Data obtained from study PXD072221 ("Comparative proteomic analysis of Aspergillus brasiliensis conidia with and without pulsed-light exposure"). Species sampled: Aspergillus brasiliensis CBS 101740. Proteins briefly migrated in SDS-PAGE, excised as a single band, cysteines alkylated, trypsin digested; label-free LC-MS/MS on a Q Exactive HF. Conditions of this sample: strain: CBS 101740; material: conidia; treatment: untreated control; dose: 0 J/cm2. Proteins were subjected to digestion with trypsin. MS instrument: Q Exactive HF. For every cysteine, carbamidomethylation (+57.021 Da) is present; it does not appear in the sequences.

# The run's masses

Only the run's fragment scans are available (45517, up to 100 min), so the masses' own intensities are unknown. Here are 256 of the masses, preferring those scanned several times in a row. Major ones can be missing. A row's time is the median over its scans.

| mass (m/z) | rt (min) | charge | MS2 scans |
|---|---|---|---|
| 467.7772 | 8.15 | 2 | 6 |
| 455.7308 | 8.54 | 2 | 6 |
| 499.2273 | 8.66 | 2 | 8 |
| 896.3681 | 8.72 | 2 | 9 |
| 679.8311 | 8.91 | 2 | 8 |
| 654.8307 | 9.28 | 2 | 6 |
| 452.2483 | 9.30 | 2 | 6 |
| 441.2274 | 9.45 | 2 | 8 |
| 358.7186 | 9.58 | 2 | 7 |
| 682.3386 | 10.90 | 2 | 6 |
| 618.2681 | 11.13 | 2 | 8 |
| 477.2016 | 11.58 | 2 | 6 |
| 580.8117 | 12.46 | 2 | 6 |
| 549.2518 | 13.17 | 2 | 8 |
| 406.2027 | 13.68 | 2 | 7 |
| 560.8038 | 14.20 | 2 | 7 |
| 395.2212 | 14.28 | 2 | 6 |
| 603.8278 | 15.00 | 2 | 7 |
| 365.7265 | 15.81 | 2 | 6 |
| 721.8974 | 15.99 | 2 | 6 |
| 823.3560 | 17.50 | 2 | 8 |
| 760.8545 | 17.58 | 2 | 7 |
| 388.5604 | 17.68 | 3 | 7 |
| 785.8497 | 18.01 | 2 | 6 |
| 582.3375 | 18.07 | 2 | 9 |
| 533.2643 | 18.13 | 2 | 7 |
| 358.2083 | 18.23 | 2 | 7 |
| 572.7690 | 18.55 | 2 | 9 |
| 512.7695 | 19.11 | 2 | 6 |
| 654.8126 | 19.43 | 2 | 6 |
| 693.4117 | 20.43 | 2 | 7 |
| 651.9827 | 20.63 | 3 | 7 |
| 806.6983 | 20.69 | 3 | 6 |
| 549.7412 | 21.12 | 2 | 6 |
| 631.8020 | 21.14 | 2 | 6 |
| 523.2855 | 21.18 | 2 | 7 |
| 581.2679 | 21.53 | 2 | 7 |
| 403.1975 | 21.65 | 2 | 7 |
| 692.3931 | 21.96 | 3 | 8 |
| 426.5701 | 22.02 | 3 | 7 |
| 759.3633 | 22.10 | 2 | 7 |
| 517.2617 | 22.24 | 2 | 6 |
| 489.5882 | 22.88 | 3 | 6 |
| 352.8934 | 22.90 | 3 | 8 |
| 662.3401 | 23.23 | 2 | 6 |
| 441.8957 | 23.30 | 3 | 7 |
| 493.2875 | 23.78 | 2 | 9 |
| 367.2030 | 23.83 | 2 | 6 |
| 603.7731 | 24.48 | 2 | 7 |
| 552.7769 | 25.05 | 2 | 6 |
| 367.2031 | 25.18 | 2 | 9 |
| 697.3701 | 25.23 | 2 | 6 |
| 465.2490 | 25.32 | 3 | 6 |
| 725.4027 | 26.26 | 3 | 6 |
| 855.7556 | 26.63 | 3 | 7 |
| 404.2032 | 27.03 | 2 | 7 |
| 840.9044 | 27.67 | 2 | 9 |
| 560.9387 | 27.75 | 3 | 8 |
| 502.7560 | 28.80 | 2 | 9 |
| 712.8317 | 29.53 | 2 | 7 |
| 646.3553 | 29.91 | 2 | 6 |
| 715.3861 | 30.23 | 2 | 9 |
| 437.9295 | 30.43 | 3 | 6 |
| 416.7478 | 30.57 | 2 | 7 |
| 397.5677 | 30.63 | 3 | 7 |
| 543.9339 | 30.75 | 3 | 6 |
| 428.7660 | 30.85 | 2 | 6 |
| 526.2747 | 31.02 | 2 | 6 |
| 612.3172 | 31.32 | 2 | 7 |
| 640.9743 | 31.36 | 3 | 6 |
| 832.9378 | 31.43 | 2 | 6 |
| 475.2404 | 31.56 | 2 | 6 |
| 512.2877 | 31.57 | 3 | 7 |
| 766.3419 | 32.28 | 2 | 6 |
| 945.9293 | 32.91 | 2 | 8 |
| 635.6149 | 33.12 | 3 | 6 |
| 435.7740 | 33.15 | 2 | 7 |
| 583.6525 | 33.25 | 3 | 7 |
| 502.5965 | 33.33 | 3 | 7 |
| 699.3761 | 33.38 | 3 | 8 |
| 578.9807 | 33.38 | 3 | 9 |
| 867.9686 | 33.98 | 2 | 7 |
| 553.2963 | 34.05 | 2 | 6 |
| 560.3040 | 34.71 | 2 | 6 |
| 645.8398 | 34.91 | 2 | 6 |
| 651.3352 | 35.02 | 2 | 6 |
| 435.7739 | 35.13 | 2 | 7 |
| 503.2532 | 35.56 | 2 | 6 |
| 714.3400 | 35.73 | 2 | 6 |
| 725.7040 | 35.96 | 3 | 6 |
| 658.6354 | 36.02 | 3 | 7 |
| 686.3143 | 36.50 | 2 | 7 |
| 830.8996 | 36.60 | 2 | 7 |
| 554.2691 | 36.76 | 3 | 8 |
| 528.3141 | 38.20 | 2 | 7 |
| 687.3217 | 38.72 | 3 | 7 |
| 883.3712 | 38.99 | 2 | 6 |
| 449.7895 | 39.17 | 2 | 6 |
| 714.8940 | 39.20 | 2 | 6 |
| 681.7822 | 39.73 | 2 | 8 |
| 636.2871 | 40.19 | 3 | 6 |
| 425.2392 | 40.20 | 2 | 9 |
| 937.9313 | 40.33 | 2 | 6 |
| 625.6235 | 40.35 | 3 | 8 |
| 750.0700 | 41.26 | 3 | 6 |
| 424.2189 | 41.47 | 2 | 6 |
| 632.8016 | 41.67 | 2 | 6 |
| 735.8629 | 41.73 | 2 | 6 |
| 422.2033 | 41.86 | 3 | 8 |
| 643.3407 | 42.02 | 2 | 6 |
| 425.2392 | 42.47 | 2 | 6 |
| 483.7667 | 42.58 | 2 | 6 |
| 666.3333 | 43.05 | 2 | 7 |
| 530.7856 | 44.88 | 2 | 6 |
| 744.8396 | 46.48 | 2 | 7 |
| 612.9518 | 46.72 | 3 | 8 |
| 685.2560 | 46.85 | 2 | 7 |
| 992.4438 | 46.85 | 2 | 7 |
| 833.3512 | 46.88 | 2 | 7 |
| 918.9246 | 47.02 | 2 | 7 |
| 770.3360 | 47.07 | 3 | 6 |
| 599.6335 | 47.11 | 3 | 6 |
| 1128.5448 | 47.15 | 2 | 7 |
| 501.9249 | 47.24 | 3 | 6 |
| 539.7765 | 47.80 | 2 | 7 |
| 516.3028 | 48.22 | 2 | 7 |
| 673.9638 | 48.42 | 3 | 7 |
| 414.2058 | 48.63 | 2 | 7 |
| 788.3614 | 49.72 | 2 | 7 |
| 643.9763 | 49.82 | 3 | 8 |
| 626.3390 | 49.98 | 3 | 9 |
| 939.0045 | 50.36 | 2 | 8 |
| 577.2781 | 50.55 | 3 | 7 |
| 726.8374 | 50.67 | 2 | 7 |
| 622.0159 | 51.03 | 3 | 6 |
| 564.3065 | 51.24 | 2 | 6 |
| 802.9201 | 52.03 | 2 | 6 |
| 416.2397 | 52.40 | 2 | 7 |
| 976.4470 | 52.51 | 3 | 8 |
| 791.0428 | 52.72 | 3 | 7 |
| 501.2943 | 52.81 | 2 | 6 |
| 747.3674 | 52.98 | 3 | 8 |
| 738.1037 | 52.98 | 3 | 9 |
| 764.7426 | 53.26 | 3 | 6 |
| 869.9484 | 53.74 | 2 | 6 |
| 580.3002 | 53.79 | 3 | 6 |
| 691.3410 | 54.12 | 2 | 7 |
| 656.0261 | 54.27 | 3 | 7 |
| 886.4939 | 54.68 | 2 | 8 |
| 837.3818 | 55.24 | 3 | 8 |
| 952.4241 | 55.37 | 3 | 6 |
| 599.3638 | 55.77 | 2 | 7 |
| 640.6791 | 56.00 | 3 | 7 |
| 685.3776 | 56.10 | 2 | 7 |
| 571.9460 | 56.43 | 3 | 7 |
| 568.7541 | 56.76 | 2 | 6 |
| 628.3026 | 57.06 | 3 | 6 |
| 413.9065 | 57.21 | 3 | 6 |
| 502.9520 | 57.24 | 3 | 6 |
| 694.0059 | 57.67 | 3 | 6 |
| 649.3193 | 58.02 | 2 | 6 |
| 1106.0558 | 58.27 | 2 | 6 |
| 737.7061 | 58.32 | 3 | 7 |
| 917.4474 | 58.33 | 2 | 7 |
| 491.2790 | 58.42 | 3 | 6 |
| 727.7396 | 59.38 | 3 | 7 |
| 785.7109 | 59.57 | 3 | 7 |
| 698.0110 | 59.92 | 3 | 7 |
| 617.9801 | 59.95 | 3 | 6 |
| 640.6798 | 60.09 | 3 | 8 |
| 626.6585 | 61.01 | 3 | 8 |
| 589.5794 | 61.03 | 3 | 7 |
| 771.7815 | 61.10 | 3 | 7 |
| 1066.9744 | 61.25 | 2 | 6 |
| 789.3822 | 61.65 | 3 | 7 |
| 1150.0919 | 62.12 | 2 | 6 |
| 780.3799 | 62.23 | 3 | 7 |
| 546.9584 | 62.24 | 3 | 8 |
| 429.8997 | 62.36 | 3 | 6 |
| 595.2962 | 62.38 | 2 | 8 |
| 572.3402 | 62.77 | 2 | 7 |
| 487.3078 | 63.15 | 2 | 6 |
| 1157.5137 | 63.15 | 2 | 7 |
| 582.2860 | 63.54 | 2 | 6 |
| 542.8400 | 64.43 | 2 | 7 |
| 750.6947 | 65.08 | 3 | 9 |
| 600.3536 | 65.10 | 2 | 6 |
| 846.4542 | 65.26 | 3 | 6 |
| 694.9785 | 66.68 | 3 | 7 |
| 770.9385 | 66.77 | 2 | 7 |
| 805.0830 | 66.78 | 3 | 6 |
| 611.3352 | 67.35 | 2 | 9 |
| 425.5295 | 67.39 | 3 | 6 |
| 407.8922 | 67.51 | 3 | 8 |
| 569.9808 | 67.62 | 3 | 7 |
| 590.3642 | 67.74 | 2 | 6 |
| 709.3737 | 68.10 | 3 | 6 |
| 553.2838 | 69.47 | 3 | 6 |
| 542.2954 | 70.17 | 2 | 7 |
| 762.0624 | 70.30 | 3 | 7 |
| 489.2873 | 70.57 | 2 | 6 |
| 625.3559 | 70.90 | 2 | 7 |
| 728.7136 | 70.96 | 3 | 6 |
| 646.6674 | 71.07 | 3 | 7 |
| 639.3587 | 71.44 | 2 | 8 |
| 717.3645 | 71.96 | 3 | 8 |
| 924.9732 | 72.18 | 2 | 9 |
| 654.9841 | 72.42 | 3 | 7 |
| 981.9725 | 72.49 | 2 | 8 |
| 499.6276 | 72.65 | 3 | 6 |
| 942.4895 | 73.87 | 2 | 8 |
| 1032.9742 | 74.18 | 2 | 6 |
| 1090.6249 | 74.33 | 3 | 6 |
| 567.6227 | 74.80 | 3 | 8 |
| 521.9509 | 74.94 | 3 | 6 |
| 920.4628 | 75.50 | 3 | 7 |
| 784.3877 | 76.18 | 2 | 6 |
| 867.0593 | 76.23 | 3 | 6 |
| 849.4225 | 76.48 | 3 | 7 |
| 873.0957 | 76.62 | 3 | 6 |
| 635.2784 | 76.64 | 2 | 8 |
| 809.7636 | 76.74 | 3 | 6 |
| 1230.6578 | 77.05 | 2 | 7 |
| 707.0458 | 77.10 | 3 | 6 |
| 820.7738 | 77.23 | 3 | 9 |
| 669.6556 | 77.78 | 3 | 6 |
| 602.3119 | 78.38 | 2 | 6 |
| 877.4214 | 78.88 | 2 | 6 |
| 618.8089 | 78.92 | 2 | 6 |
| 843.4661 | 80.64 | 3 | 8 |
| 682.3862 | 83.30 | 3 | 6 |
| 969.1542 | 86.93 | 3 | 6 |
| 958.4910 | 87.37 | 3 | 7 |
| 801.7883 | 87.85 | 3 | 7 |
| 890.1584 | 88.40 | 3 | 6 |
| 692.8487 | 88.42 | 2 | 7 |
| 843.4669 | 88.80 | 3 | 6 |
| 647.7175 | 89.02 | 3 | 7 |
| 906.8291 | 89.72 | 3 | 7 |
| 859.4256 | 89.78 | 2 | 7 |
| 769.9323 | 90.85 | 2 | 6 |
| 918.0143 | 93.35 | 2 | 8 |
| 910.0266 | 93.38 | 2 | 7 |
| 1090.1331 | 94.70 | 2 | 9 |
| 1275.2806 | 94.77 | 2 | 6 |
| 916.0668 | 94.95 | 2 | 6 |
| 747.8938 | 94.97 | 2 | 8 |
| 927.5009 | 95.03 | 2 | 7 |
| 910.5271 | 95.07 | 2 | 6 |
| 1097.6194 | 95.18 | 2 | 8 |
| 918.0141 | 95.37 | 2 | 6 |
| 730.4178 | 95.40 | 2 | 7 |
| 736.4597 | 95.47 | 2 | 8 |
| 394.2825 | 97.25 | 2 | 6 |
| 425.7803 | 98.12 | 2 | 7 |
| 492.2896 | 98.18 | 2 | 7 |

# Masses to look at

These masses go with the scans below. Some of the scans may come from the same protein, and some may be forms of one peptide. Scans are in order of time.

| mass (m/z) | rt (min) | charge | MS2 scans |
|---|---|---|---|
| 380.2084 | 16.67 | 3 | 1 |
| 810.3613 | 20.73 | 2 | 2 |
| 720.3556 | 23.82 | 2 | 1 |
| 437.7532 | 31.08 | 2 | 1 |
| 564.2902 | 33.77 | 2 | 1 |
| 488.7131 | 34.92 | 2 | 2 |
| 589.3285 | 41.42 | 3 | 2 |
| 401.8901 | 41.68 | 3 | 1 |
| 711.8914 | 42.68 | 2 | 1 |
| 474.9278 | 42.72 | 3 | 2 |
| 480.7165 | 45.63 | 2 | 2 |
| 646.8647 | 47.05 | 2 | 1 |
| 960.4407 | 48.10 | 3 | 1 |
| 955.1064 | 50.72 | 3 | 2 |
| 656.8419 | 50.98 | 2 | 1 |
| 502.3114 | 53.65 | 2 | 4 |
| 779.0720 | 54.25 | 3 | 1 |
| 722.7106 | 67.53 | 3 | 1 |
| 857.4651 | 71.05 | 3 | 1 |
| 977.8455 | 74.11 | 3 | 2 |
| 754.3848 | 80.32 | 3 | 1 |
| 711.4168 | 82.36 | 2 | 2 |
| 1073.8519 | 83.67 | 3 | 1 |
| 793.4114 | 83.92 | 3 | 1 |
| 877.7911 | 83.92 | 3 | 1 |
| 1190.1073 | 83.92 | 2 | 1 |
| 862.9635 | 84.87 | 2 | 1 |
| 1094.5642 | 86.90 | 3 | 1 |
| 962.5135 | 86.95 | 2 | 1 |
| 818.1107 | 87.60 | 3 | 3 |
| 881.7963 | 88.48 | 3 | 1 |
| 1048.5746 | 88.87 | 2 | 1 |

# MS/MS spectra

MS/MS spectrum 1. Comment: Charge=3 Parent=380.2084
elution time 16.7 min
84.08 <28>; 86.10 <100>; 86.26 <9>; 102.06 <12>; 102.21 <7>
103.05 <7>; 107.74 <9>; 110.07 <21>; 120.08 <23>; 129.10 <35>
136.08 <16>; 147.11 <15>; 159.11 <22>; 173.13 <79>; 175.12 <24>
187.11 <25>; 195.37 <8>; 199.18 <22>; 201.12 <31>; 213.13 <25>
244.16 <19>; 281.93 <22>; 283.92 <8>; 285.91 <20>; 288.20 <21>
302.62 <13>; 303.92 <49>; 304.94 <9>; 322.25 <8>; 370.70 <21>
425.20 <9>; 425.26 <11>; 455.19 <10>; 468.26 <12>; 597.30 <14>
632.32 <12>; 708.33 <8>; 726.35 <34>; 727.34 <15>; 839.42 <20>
What each peak is:
* 147.11 = y1 +K
* 244.16 = y2 +P
* 468.26 = y4 +SH
* 597.30 = y5 +E
* 726.35 = y6 +E
* 839.42 = y7 +I
* 187.11 = b2 +VS
* 129.10 = y1-18
* 708.33 = y6-18
* 159.11 = a2
* 84.08 = imm K-17
* 86.10 = imm L/I
* 102.06 = imm E
* 110.07 = imm H
Interpretation: VSIIEESHPK - firm, 99%

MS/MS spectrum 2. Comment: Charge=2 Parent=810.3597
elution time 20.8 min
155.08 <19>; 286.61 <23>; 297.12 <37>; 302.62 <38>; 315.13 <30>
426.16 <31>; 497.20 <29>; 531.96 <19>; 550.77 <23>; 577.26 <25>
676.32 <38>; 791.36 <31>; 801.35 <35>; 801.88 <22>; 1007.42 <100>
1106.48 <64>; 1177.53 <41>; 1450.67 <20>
What each peak is:
* 577.26 = y5
* 676.32 = y6 +V
* 791.36 = y7 +D
* 1007.42 = y9 +TD
* 1106.48 = y10 +V
* 1177.53 = y11 +A
* 297.12 = b3-17
* 426.16 = b4-17
* 497.20 = b5-17
* 801.35 = precursor-18^2
* 315.13 = internal ANE
Interpretation: QANEAVTDDVGESER - good, 90%

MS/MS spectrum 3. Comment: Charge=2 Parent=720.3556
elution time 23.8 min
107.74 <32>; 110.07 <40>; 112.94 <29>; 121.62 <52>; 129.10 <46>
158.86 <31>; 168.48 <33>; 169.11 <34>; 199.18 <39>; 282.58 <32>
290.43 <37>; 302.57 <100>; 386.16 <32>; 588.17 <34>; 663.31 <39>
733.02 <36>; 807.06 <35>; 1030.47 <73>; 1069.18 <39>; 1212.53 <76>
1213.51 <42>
What each peak is: none
Interpretation: unidentified

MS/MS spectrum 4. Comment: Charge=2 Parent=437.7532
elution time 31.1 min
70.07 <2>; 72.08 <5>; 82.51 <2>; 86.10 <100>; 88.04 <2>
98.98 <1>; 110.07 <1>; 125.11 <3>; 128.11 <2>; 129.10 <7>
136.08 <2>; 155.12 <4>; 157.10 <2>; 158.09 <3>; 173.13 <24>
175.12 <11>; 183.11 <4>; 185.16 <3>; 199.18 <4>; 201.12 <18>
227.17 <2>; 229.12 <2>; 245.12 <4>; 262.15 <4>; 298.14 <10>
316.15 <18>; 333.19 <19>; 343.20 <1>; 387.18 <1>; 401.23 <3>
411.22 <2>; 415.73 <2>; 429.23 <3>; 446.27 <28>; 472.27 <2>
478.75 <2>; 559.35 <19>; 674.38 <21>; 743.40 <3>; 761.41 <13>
What each peak is:
* 175.12 = y1 +R
* 262.15 = y2 +S
* 333.19 = y3 +A
* 446.27 = y4 +I
* 559.35 = y5 +L
* 674.38 = y6 +D
* 761.41 = y7 +S
* 201.12 = b2 +LS
* 316.15 = b3 +D
* 429.23 = b4 +L
* 158.09 = y1-17
* 245.12 = y2-17
* 743.40 = y7-18
* 183.11 = b2-18
* 298.14 = b3-18
* 411.22 = b4-18
* 173.13 = a2
* 199.18 = internal LI-28
* 227.17 = internal LI
* 229.12 = internal DL
* 86.10 = imm L/I
* 88.04 = imm D
Interpretation: LSDLIASR - firm, 99%

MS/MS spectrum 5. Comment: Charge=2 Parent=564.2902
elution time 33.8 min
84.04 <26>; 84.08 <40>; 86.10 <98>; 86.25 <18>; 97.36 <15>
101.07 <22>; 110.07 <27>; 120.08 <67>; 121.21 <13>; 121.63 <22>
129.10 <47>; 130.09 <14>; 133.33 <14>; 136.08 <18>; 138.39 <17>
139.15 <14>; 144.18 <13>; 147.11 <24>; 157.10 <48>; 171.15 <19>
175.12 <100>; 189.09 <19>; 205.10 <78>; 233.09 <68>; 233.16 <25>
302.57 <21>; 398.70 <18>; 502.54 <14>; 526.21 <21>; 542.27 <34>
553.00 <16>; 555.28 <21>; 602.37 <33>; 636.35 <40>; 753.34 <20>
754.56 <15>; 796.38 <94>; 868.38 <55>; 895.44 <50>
What each peak is: none
Interpretation: unassigned

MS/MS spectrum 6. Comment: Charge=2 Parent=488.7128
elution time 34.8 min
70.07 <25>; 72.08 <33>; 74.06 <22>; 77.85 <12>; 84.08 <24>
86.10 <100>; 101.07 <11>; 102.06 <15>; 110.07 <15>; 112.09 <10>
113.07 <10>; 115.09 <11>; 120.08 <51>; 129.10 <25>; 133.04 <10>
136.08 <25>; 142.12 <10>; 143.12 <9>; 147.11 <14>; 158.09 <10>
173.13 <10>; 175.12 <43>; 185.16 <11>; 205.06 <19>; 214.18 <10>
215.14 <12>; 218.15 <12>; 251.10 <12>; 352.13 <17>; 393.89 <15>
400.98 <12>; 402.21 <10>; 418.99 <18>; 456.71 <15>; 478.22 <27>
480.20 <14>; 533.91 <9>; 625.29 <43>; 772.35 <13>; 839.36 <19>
What each peak is:
* 175.12 = y1 +R
* 478.22 = y4 +STD
* 625.29 = y5 +F
* 205.06 = b2 +M(ox)G
* 352.13 = b3 +F
* 158.09 = y1-17
* 456.71 = precursor-64^2
* 480.20 = precursor-17^2
* 74.06 = imm T
* 112.09 = imm R-17
* 120.08 = imm F
Interpretation: M(ox)GFFSTDR - firm, 99%

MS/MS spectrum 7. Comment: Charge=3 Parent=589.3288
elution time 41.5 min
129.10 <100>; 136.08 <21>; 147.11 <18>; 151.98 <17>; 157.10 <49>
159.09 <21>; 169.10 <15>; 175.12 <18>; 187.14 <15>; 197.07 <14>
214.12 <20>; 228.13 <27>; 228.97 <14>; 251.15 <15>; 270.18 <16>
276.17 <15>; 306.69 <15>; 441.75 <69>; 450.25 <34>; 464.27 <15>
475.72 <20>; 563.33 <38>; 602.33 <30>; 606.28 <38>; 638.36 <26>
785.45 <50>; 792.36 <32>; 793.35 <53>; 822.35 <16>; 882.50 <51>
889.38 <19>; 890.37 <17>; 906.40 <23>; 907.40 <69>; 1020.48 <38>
What each peak is:
* 175.12 = y1 +R
* 785.45 = y7
* 882.50 = y8 +P
* 441.75 = y8^2
* 602.33 = y11^2 +PSH
* 214.12 = b2 +VN
* 450.25 = b4 +VH
* 563.33 = b5 +I
Interpretation: VNVHIPSHPPVLDSVR - good, 90%

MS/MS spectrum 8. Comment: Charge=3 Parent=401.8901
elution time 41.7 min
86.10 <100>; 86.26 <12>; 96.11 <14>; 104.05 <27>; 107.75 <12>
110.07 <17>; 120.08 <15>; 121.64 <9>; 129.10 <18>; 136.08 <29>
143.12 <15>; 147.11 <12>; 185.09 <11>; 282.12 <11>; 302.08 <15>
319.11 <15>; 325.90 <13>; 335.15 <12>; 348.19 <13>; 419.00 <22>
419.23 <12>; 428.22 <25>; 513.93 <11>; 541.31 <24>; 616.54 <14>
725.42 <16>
What each peak is:
* 147.11 = y1 +K
* 428.22 = y4 +GSH
* 541.31 = y5 +I
* 725.42 = y7 +AI
* 129.10 = y1-18
* 282.12 = internal GSH
* 348.19 = internal AYI
* 419.23 = internal AYIA
* 86.10 = imm L/I
* 104.05 = imm M
* 110.07 = imm H
* 136.08 = imm Y
Interpretation: MAYIAIIGSHK - good, 90%

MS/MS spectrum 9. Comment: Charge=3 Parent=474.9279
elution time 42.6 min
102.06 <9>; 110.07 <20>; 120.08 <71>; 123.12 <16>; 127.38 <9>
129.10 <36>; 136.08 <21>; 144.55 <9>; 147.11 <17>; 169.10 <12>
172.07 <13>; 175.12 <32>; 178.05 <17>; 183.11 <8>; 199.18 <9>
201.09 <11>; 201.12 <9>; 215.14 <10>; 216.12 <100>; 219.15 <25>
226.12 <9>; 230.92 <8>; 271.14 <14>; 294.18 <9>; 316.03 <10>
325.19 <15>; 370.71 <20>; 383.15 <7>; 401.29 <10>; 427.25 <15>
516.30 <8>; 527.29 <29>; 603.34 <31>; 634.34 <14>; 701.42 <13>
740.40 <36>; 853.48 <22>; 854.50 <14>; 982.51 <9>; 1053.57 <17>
What each peak is:
* 175.12 = y1 +R
* 401.29 = y3 +LL
* 603.34 = y5 +SD
* 740.40 = y6 +H
* 370.71 = y6^2
* 853.48 = y7 +L
* 427.25 = y7^2
* 1053.57 = y9 +AE
* 527.29 = y9^2
* 271.14 = b3 +VNG
* 102.06 = imm E
* 110.07 = imm H
Interpretation: VNGVAELHSDLLR - firm, 99%

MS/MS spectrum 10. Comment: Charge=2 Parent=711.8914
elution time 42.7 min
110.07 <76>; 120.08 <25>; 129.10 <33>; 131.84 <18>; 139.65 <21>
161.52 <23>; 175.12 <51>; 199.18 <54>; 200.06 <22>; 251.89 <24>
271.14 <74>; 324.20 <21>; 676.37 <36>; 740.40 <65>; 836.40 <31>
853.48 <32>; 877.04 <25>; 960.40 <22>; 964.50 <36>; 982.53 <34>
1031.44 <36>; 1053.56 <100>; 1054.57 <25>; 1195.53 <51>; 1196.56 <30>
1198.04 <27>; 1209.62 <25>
The same neutral mass as scan 9, at another charge and at about the same time. Recurring here: scan 9's b3, y1, y6, y7 and y9.
What each peak is:
* 175.12 = y1 +R
* 740.40 = y6
* 853.48 = y7 +L
* 982.53 = y8 +E
* 1053.56 = y9 +A
* 271.14 = b3 +VNG
* 964.50 = y8-18
* 110.07 = imm H
Interpretation: VNGVAELHSDLLR - firm, 99%

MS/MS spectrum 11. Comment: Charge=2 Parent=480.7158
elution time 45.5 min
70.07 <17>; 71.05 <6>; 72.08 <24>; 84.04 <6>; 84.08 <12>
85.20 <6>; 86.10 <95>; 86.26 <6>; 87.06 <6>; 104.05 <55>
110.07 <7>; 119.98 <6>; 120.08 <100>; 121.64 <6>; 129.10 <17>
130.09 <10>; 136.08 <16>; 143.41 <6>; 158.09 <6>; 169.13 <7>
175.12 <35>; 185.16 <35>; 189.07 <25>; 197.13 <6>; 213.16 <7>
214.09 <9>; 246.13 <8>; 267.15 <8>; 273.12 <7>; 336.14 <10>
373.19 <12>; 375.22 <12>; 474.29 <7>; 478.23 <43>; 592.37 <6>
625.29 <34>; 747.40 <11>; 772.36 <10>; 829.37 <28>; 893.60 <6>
Relative to scan 6, the neutral mass is about 15.99 Da lighter. Recurring here: that scan's y1, y4 and y5. Moved by the same mass: that scan's b2 to 189.07, b3 to 336.14.
What each peak is:
* 175.12 = y1 +R
* 478.23 = y4 +STD
* 625.29 = y5 +F
* 772.36 = y6 +F
* 829.37 = y7 +G
* 189.07 = b2 +MG
* 336.14 = b3 +F
* 158.09 = y1-17
* 273.12 = y2-17
* 373.19 = y3-18
* 104.05 = imm M
* 120.08 = imm F
Interpretation: MGFFSTDR - firm, 99%

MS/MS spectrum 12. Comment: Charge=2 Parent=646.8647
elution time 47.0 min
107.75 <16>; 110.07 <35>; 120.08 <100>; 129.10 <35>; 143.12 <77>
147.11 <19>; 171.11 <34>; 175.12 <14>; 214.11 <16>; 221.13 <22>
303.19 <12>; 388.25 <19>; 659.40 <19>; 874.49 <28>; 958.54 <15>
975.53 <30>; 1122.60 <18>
What each peak is:
* 147.11 = y1 +K
* 388.25 = y3 +QL
* 659.40 = y6 +SAI
* 874.49 = y8 +NT
* 975.53 = y9 +T
* 1122.60 = y10 +F
* 171.11 = b2 +AV
* 129.10 = y1-18
* 143.12 = a2
* 120.08 = imm F
Interpretation: AVFTNTSAIQLK - firm, 99%

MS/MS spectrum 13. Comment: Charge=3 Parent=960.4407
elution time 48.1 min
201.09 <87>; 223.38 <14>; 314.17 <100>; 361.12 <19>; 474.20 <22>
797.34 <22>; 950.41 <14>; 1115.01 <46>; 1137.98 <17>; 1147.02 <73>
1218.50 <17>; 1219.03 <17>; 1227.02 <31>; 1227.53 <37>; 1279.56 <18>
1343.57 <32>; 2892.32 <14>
What each peak is:
* 797.34 = y8
* 1343.57 = y14
* 1147.02 = y23^2
* 1227.02 = y24^2 +C
* 201.09 = b2 +AE
* 314.17 = b3 +I
* 1218.50 = y24-17^2
Interpretation: AEIICPASDISEHISTAGTEGSGTSNM(ox)K - tentative, 60% / none of these - tentative, 40%

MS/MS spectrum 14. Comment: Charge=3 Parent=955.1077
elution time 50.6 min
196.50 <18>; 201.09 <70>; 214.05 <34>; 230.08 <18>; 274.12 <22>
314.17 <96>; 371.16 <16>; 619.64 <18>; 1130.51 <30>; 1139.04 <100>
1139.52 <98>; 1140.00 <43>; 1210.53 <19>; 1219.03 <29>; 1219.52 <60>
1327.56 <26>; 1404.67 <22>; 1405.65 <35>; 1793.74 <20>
What each peak is:
* 1139.52 = y12
* 1327.56 = y14 +ST
* 1139.04 = y23^2
* 1219.03 = y24^2 +C
* 201.09 = b2 +AE
* 314.17 = b3 +I
* 1130.51 = y23-17^2
* 1210.53 = y24-17^2
* 1405.65 = b13-18
* 274.12 = internal IC
* 371.16 = internal PASD
Interpretation: AEIICPASDISEHISTAGTEGSGTSNMK - tentative, 60% / none of these - tentative, 40%

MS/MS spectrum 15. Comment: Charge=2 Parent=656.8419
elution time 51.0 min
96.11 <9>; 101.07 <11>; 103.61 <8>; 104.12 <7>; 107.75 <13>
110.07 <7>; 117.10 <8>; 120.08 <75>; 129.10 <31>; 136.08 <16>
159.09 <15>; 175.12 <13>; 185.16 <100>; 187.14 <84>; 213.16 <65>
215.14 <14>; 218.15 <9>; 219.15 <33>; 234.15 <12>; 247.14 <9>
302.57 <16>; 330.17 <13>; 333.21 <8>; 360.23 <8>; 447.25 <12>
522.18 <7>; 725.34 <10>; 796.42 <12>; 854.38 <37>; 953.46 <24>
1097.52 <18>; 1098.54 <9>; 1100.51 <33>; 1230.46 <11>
What each peak is:
* 234.15 = y2 +SK
* 333.21 = y3 +V
* 447.25 = y4 +N
* 725.34 = y6 +DY
* 854.38 = y7 +E
* 953.46 = y8 +V
* 1100.51 = y9 +F
* 213.16 = b2 +VI
* 360.23 = b3 +F
* 129.10 = y1-18
* 185.16 = a2
* 219.15 = internal FV-28
* 247.14 = internal FV
* 522.18 = internal EDYN
* 120.08 = imm F
* 136.08 = imm Y
Interpretation: VIFVEDYNVSK - firm, 99%

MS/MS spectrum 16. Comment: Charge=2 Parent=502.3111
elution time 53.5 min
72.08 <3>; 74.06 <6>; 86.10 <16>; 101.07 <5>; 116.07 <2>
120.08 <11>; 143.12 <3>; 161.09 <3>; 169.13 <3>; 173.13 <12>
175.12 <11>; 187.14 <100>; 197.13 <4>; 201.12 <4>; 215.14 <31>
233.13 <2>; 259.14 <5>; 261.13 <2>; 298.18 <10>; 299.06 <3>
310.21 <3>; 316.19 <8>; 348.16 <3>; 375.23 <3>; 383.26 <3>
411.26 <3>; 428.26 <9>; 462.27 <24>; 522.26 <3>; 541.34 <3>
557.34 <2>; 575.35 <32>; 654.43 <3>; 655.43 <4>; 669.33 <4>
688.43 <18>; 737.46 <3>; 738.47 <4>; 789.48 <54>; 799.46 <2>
What each peak is: none
Interpretation: unknown

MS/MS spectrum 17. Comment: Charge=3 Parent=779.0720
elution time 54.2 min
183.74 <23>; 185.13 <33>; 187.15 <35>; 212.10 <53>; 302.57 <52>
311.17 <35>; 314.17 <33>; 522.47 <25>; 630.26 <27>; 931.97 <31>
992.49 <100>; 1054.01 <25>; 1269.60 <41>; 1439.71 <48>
What each peak is:
* 992.49 = y9
* 1269.60 = y11 +NY
* 1439.71 = y13 +AV
* 931.97 = y17^2
* 185.13 = b2 +AL
* 314.17 = b3 +E
* 212.10 = internal PN
* 311.17 = internal PNV
Interpretation: ALEASPNVIAVNYPGIDSHPNR isolated at M+1 - good, 90%

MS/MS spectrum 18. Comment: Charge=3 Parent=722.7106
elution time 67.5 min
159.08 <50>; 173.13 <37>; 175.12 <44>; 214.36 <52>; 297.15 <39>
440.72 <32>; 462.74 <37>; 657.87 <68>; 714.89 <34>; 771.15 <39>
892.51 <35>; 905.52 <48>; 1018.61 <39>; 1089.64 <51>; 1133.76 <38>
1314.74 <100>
What each peak is:
* 175.12 = y1 +R
* 905.52 = y7
* 1018.61 = y8 +L
* 1089.64 = y9 +A
* 1314.74 = y11 +PQ
* 657.87 = y11^2
* 159.08 = internal TG
* 297.15 = internal PQA
Interpretation: ETTGYSVNPQALFDIQVKR - good, 90%

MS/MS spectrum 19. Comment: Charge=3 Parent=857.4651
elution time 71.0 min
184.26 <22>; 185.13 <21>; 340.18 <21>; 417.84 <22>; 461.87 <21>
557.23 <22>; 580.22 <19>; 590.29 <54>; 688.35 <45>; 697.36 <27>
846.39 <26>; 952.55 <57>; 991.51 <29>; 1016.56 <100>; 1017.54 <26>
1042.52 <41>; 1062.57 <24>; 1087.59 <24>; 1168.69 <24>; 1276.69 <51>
What each peak is:
* 1062.57 = y10
* 1276.69 = y12 +TI
* 846.39 = b8
* 1042.52 = b10 +PV
* 590.29 = b11^2 +H
* 697.36 = b13^2 +IT
* 688.35 = b13-18^2
Interpretation: ASLSTDRDPVHITIAETISATLTR isolated at M+2 - good, 90%

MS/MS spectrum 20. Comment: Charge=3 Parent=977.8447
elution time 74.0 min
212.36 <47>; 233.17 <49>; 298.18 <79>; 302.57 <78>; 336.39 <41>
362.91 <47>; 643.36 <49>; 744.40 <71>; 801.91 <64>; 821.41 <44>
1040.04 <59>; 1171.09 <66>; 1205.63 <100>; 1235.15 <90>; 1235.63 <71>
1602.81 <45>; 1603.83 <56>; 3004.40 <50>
What each peak is:
* 643.36 = y6
* 744.40 = y7 +T
* 1205.63 = y11
* 1602.81 = y15
* 801.91 = y15^2
* 1040.04 = y19^2
* 1171.09 = y21^2 +DF
* 1235.15 = y22^2 +K
* 298.18 = b3-18
Interpretation: TTLFKDFVTIYGPDKFTNVTNGVTPR - good, 90%

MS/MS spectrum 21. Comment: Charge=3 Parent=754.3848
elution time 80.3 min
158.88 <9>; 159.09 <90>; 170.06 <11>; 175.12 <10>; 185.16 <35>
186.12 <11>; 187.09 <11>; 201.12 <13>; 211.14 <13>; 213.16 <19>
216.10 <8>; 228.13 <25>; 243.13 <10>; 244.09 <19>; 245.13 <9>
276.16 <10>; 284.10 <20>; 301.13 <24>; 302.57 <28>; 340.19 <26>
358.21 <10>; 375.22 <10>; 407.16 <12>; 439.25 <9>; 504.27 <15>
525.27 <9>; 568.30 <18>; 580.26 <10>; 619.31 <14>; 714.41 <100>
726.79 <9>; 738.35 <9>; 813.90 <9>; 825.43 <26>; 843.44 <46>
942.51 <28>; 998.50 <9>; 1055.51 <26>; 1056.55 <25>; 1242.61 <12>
What each peak is:
* 276.16 = y2 +EK
* 375.22 = y3 +V
* 504.27 = y4 +E
* 714.41 = y6 +PL
* 843.44 = y7 +E
* 942.51 = y8 +V
* 1056.55 = y9 +N
* 1242.61 = y10 +W
* 213.16 = b2 +VI
* 619.31 = b5 +NEY
* 825.43 = y7-18
* 185.16 = a2
* 201.12 = internal SI
* 211.14 = internal PL
* 216.10 = internal NE-28
* 228.13 = internal IN
* 243.13 = internal LE
* 244.09 = internal NE
* 301.13 = internal WN
* 340.19 = internal EPL
* 439.25 = internal VEPL
* 568.30 = internal PLEVE
* 159.09 = imm W
Interpretation: VINEYAESIWNVEPLEVEK - firm, 99%

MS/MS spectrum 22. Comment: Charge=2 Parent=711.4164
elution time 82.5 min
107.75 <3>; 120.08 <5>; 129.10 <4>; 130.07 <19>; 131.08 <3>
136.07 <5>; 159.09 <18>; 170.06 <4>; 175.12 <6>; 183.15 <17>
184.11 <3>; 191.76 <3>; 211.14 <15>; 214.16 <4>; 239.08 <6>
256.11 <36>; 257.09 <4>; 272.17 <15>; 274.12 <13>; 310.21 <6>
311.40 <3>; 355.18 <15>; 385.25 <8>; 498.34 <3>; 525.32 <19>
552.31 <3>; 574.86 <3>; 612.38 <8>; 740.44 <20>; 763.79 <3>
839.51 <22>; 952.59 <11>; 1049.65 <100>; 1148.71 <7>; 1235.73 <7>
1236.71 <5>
What each peak is:
* 175.12 = y1 +R
* 272.17 = y2 +P
* 385.25 = y3 +L
* 498.34 = y4 +L
* 612.38 = y5 +N
* 740.44 = y6 +Q
* 839.51 = y7 +V
* 952.59 = y8 +L
* 1049.65 = y9 +P
* 525.32 = y9^2
* 1148.71 = y10 +V
* 574.86 = y10^2
* 1235.73 = y11 +S
* 274.12 = b2 +WS
* 256.11 = b2-18
* 355.18 = b3-18
* 183.15 = internal PL-28
* 211.14 = internal PL
* 310.21 = internal VPL
* 552.31 = internal PLVQN
* 159.09 = imm W
Interpretation: WSVPLVQNLLPR - firm, 99%

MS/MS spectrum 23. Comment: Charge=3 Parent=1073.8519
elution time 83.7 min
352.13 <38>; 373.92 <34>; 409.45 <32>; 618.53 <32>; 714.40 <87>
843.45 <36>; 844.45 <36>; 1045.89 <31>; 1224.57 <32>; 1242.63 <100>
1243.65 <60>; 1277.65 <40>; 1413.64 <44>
What each peak is:
* 714.40 = y6
* 843.45 = y7 +E
* 1242.63 = y10 +WNV
* 352.13 = b3 +M(ox)GF
* 1413.64 = b12
* 844.45 = y7 iso1
Interpretation: M(ox)GFFSTDRVINEYAESIWNVEPLEVEK isolated at M+1 - tentative, 60% / none of these - tentative, 40%

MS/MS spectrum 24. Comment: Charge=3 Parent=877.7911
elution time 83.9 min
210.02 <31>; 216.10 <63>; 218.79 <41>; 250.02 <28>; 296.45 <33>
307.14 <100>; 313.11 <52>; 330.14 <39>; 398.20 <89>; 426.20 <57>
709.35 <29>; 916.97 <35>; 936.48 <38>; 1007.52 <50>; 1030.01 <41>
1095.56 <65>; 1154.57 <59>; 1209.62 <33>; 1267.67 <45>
What each peak is:
* 307.14 = y2 +CK
* 709.35 = y6
* 936.48 = y8 +QV
* 1007.52 = y9 +A
* 1154.57 = y10 +F
* 1267.67 = y11 +L
* 916.97 = y16^2
* 216.10 = b2 +QS
* 330.14 = b3 +N
* 1030.01 = y18-17^2
* 313.11 = b3-17
* 426.20 = b4-17
* 1209.62 = b11-18
Interpretation: QSNILQDIDSLHLFAQVTTSICK - good, 90%

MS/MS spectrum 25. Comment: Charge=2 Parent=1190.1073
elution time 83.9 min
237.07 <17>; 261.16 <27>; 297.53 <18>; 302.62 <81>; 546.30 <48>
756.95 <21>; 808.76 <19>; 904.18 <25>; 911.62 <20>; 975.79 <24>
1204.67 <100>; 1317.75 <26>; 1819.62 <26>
What each peak is:
* 261.16 = y2 +NK
* 546.30 = y4 +WV
* 1204.67 = y10
* 1317.75 = y11 +L
Interpretation: VASSGSDN(deam)TEILPITFTVWVNK - tentative, 55% / none of these - tentative, 45%

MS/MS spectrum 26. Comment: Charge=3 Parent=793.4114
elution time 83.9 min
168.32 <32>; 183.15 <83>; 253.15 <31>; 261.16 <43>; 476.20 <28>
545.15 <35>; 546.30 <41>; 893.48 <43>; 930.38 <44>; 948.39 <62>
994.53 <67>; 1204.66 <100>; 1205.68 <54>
What each peak is:
* 261.16 = y2 +NK
* 546.30 = y4 +WV
* 893.48 = y7 +FTV
* 994.53 = y8 +T
* 1204.66 = y10 +PI
* 948.39 = b10
* 930.38 = b10-18
Interpretation: VASSGSDNTEILPITFTVWVNK - good, 90%

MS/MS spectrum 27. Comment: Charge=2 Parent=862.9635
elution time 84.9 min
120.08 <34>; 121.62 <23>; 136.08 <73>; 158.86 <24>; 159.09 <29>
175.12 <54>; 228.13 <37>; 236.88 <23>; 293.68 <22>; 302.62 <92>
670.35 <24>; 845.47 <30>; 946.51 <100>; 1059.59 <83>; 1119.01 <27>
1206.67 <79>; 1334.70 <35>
What each peak is:
* 175.12 = y1 +R
* 845.47 = y7
* 946.51 = y8 +T
* 1206.67 = y10 +FL
* 228.13 = b3 +LGG
* 120.08 = imm F
* 136.08 = imm Y
Interpretation: LGGYQFLTDLTLLDR - good, 90%

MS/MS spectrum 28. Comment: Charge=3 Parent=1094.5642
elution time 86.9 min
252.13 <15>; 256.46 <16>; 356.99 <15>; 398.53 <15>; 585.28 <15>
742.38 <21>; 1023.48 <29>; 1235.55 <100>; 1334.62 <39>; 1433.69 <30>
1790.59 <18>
What each peak is:
* 252.13 = y4^2
* 1023.48 = y8
* 1235.55 = y10 +PD
* 1334.62 = y11 +V
* 1433.69 = y12 +V
* 742.38 = b8
Interpretation: AGPNLAAFLVEPIQGEAGIVVPDEDYLQEAR - tentative, 60% / none of these - tentative, 40%

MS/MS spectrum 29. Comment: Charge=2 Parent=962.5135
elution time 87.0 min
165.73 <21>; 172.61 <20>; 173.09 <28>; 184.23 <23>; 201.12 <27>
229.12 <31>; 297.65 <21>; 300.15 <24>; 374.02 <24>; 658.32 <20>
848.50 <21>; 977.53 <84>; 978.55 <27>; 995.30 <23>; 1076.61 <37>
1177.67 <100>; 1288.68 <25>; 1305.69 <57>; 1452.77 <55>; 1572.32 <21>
What each peak is:
* 848.50 = y8
* 977.53 = y9 +E
* 1076.61 = y10 +V
* 1177.67 = y11 +T
* 1305.69 = y12 +Q
* 1452.77 = y13 +F
* 229.12 = b2 +VE
* 300.15 = b3 +A
* 1288.68 = y12-17
* 201.12 = a2
* 173.09 = internal AT
Interpretation: VEATAFQTVEALATFVAR - good, 90%

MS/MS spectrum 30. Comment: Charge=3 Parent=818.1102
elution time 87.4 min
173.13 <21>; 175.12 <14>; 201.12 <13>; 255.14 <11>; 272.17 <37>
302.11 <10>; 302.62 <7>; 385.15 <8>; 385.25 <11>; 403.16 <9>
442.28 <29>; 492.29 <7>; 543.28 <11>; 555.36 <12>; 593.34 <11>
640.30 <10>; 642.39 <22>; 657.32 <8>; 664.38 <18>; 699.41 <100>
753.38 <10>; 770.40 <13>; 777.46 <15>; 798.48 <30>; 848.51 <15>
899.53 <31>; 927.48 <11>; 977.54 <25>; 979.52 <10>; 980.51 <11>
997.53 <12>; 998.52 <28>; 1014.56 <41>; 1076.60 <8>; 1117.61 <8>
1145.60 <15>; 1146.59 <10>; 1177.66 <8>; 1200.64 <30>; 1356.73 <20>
What each peak is:
* 175.12 = y1 +R
* 492.29 = y4 +FVA
* 593.34 = y5 +T
* 664.38 = y6 +A
* 777.46 = y7 +L
* 848.51 = y8 +A
* 977.54 = y9 +E
* 1076.60 = y10 +V
* 1177.66 = y11 +T
* 927.48 = b9
* 998.52 = b10 +A
* 1145.60 = b11 +F
* 255.14 = b5-18^2
* 980.51 = b10-18
Interpretation: AVAERVEATAFQTVEALATFVAR isolated at M+2 - firm, 99%

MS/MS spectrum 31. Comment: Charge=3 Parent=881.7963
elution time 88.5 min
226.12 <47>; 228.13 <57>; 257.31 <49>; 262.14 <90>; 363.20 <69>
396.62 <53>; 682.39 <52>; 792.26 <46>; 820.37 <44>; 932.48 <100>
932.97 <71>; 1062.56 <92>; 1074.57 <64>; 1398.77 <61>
What each peak is:
* 262.14 = y2 +DK
* 932.48 = y16^2
* 1062.56 = y18^2 +FL
* 228.13 = b3 +LGG
* 1074.57 = y9-18
Interpretation: LGGYQFLTDLTLLDRLEAFVDDK isolated at M+1 - tentative, 60% / none of these - tentative, 40%

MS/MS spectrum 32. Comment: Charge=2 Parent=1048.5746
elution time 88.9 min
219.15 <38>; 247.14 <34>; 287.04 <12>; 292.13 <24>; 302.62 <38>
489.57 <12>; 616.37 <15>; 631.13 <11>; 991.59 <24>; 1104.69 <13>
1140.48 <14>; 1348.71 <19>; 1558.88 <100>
What each peak is:
* 616.37 = y5
* 991.59 = y8 +YIV
* 1104.69 = y9 +L
* 1558.88 = y13
* 247.14 = b2 +FV
* 219.15 = a2
* 292.13 = internal YQ
Interpretation: FVYQPLDELYIVLITNR - good, 90%

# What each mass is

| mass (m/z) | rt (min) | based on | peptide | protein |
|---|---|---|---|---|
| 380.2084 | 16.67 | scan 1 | VSIIEESHPK | Alpha-1,4 glucan phosphorylase (A0A1L9UPZ3) |
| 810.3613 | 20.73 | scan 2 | QANEAVTDDVGESER | dihydroneopterin aldolase (A0A1L9UK33) |
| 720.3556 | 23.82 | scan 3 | unknown | - |
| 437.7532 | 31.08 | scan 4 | LSDLIASR | Alpha-1,4 glucan phosphorylase (A0A1L9UPZ3) |
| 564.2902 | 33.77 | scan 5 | unknown | - |
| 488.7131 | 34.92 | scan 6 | M(ox)GFFSTDR | Alpha-1,4 glucan phosphorylase (A0A1L9UPZ3) |
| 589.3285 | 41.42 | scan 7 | VNVHIPSHPPVLDSVR | dihydroneopterin aldolase (A0A1L9UK33) |
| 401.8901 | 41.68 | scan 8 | MAYIAIIGSHK | Alpha-1,4 glucan phosphorylase (A0A1L9UPZ3) |
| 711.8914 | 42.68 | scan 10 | VNGVAELHSDLLR | Alpha-1,4 glucan phosphorylase (A0A1L9UPZ3) |
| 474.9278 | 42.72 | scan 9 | VNGVAELHSDLLR | Alpha-1,4 glucan phosphorylase (A0A1L9UPZ3) |
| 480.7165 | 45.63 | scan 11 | MGFFSTDR | Alpha-1,4 glucan phosphorylase (A0A1L9UPZ3) |
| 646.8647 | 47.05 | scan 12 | AVFTNTSAIQLK | Coatomer subunit delta (A0A1L9UR04) |
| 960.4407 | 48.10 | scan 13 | AEIICPASDISEHISTAGTEGSGTSNM(ox)K (uncertain) | Alpha-1,4 glucan phosphorylase (A0A1L9UPZ3), if the peptide is right |
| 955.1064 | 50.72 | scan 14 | AEIICPASDISEHISTAGTEGSGTSNMK (uncertain) | Alpha-1,4 glucan phosphorylase (A0A1L9UPZ3), if the peptide is right |
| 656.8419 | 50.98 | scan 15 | VIFVEDYNVSK | Alpha-1,4 glucan phosphorylase (A0A1L9UPZ3) |
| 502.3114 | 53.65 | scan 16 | unknown | - |
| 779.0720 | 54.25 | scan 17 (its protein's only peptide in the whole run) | ALEASPNVIAVNYPGIDSHPNR isolated at M+1 | cystathionine gamma-lyase (A0A1L9UIR6) (rests on one peptide) |
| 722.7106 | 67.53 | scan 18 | ETTGYSVNPQALFDIQVKR | Alpha-1,4 glucan phosphorylase (A0A1L9UPZ3) |
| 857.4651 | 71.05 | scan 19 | ASLSTDRDPVHITIAETISATLTR isolated at M+2 | Coatomer subunit delta (A0A1L9UR04) |
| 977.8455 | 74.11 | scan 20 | TTLFKDFVTIYGPDKFTNVTNGVTPR | Alpha-1,4 glucan phosphorylase (A0A1L9UPZ3) |
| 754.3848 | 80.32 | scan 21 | VINEYAESIWNVEPLEVEK | Alpha-1,4 glucan phosphorylase (A0A1L9UPZ3) |
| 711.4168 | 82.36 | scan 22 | WSVPLVQNLLPR | Alpha-1,4 glucan phosphorylase (A0A1L9UPZ3) |
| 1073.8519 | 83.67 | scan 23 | M(ox)GFFSTDRVINEYAESIWNVEPLEVEK isolated at M+1 (uncertain) | Alpha-1,4 glucan phosphorylase (A0A1L9UPZ3), if the peptide is right |
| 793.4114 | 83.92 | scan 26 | VASSGSDNTEILPITFTVWVNK | Coatomer subunit delta (A0A1L9UR04) |
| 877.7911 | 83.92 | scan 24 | QSNILQDIDSLHLFAQVTTSICK | Coatomer subunit delta (A0A1L9UR04) |
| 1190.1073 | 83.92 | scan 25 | VASSGSDN(deam)TEILPITFTVWVNK (uncertain) | Coatomer subunit delta (A0A1L9UR04), if the peptide is right |
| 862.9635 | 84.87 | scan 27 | LGGYQFLTDLTLLDR | Alpha-1,4 glucan phosphorylase (A0A1L9UPZ3) |
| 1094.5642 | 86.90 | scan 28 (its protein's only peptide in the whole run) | AGPNLAAFLVEPIQGEAGIVVPDEDYLQEAR (uncertain) | Ornithine aminotransferase (A0A1L9UHF1), if the peptide is right (rests on one peptide) |
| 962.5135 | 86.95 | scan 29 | VEATAFQTVEALATFVAR | dihydroneopterin aldolase (A0A1L9UK33) |
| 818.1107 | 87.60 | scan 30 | AVAERVEATAFQTVEALATFVAR isolated at M+2 | dihydroneopterin aldolase (A0A1L9UK33) |
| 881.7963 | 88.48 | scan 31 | LGGYQFLTDLTLLDRLEAFVDDK isolated at M+1 (uncertain) | Alpha-1,4 glucan phosphorylase (A0A1L9UPZ3), if the peptide is right |
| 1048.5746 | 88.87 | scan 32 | FVYQPLDELYIVLITNR | Coatomer subunit delta (A0A1L9UR04) |

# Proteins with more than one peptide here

- Scans 1, 4, 6, 8, 9, 10, 11, 15, 18, 20, 21, 22 and 27: 11 peptides of Alpha-1,4 glucan phosphorylase (ASPBRDRAFT_671154, A0A1L9UPZ3). These scans cover residues 432-443, 473-482, 486-535, 545-567, 598-616, 692-702 and 855-881 of its 881 residues. Scans 13, 14, 23 and 31 may belong here too.
- Scans 2, 7, 29 and 30: 4 peptides of dihydroneopterin aldolase (ASPBRDRAFT_125285, A0A1L9UK33). These scans cover residues 6-21, 210-224 and 285-307 of its 350 residues.
- Scans 12, 19, 24, 26 and 32: 5 peptides of Coatomer subunit delta (ASPBRDRAFT_39296, A0A1L9UR04). These scans cover residues 56-95, 271-294, 342-353 and 372-393 of its 518 residues. Scan 25 may belong here too.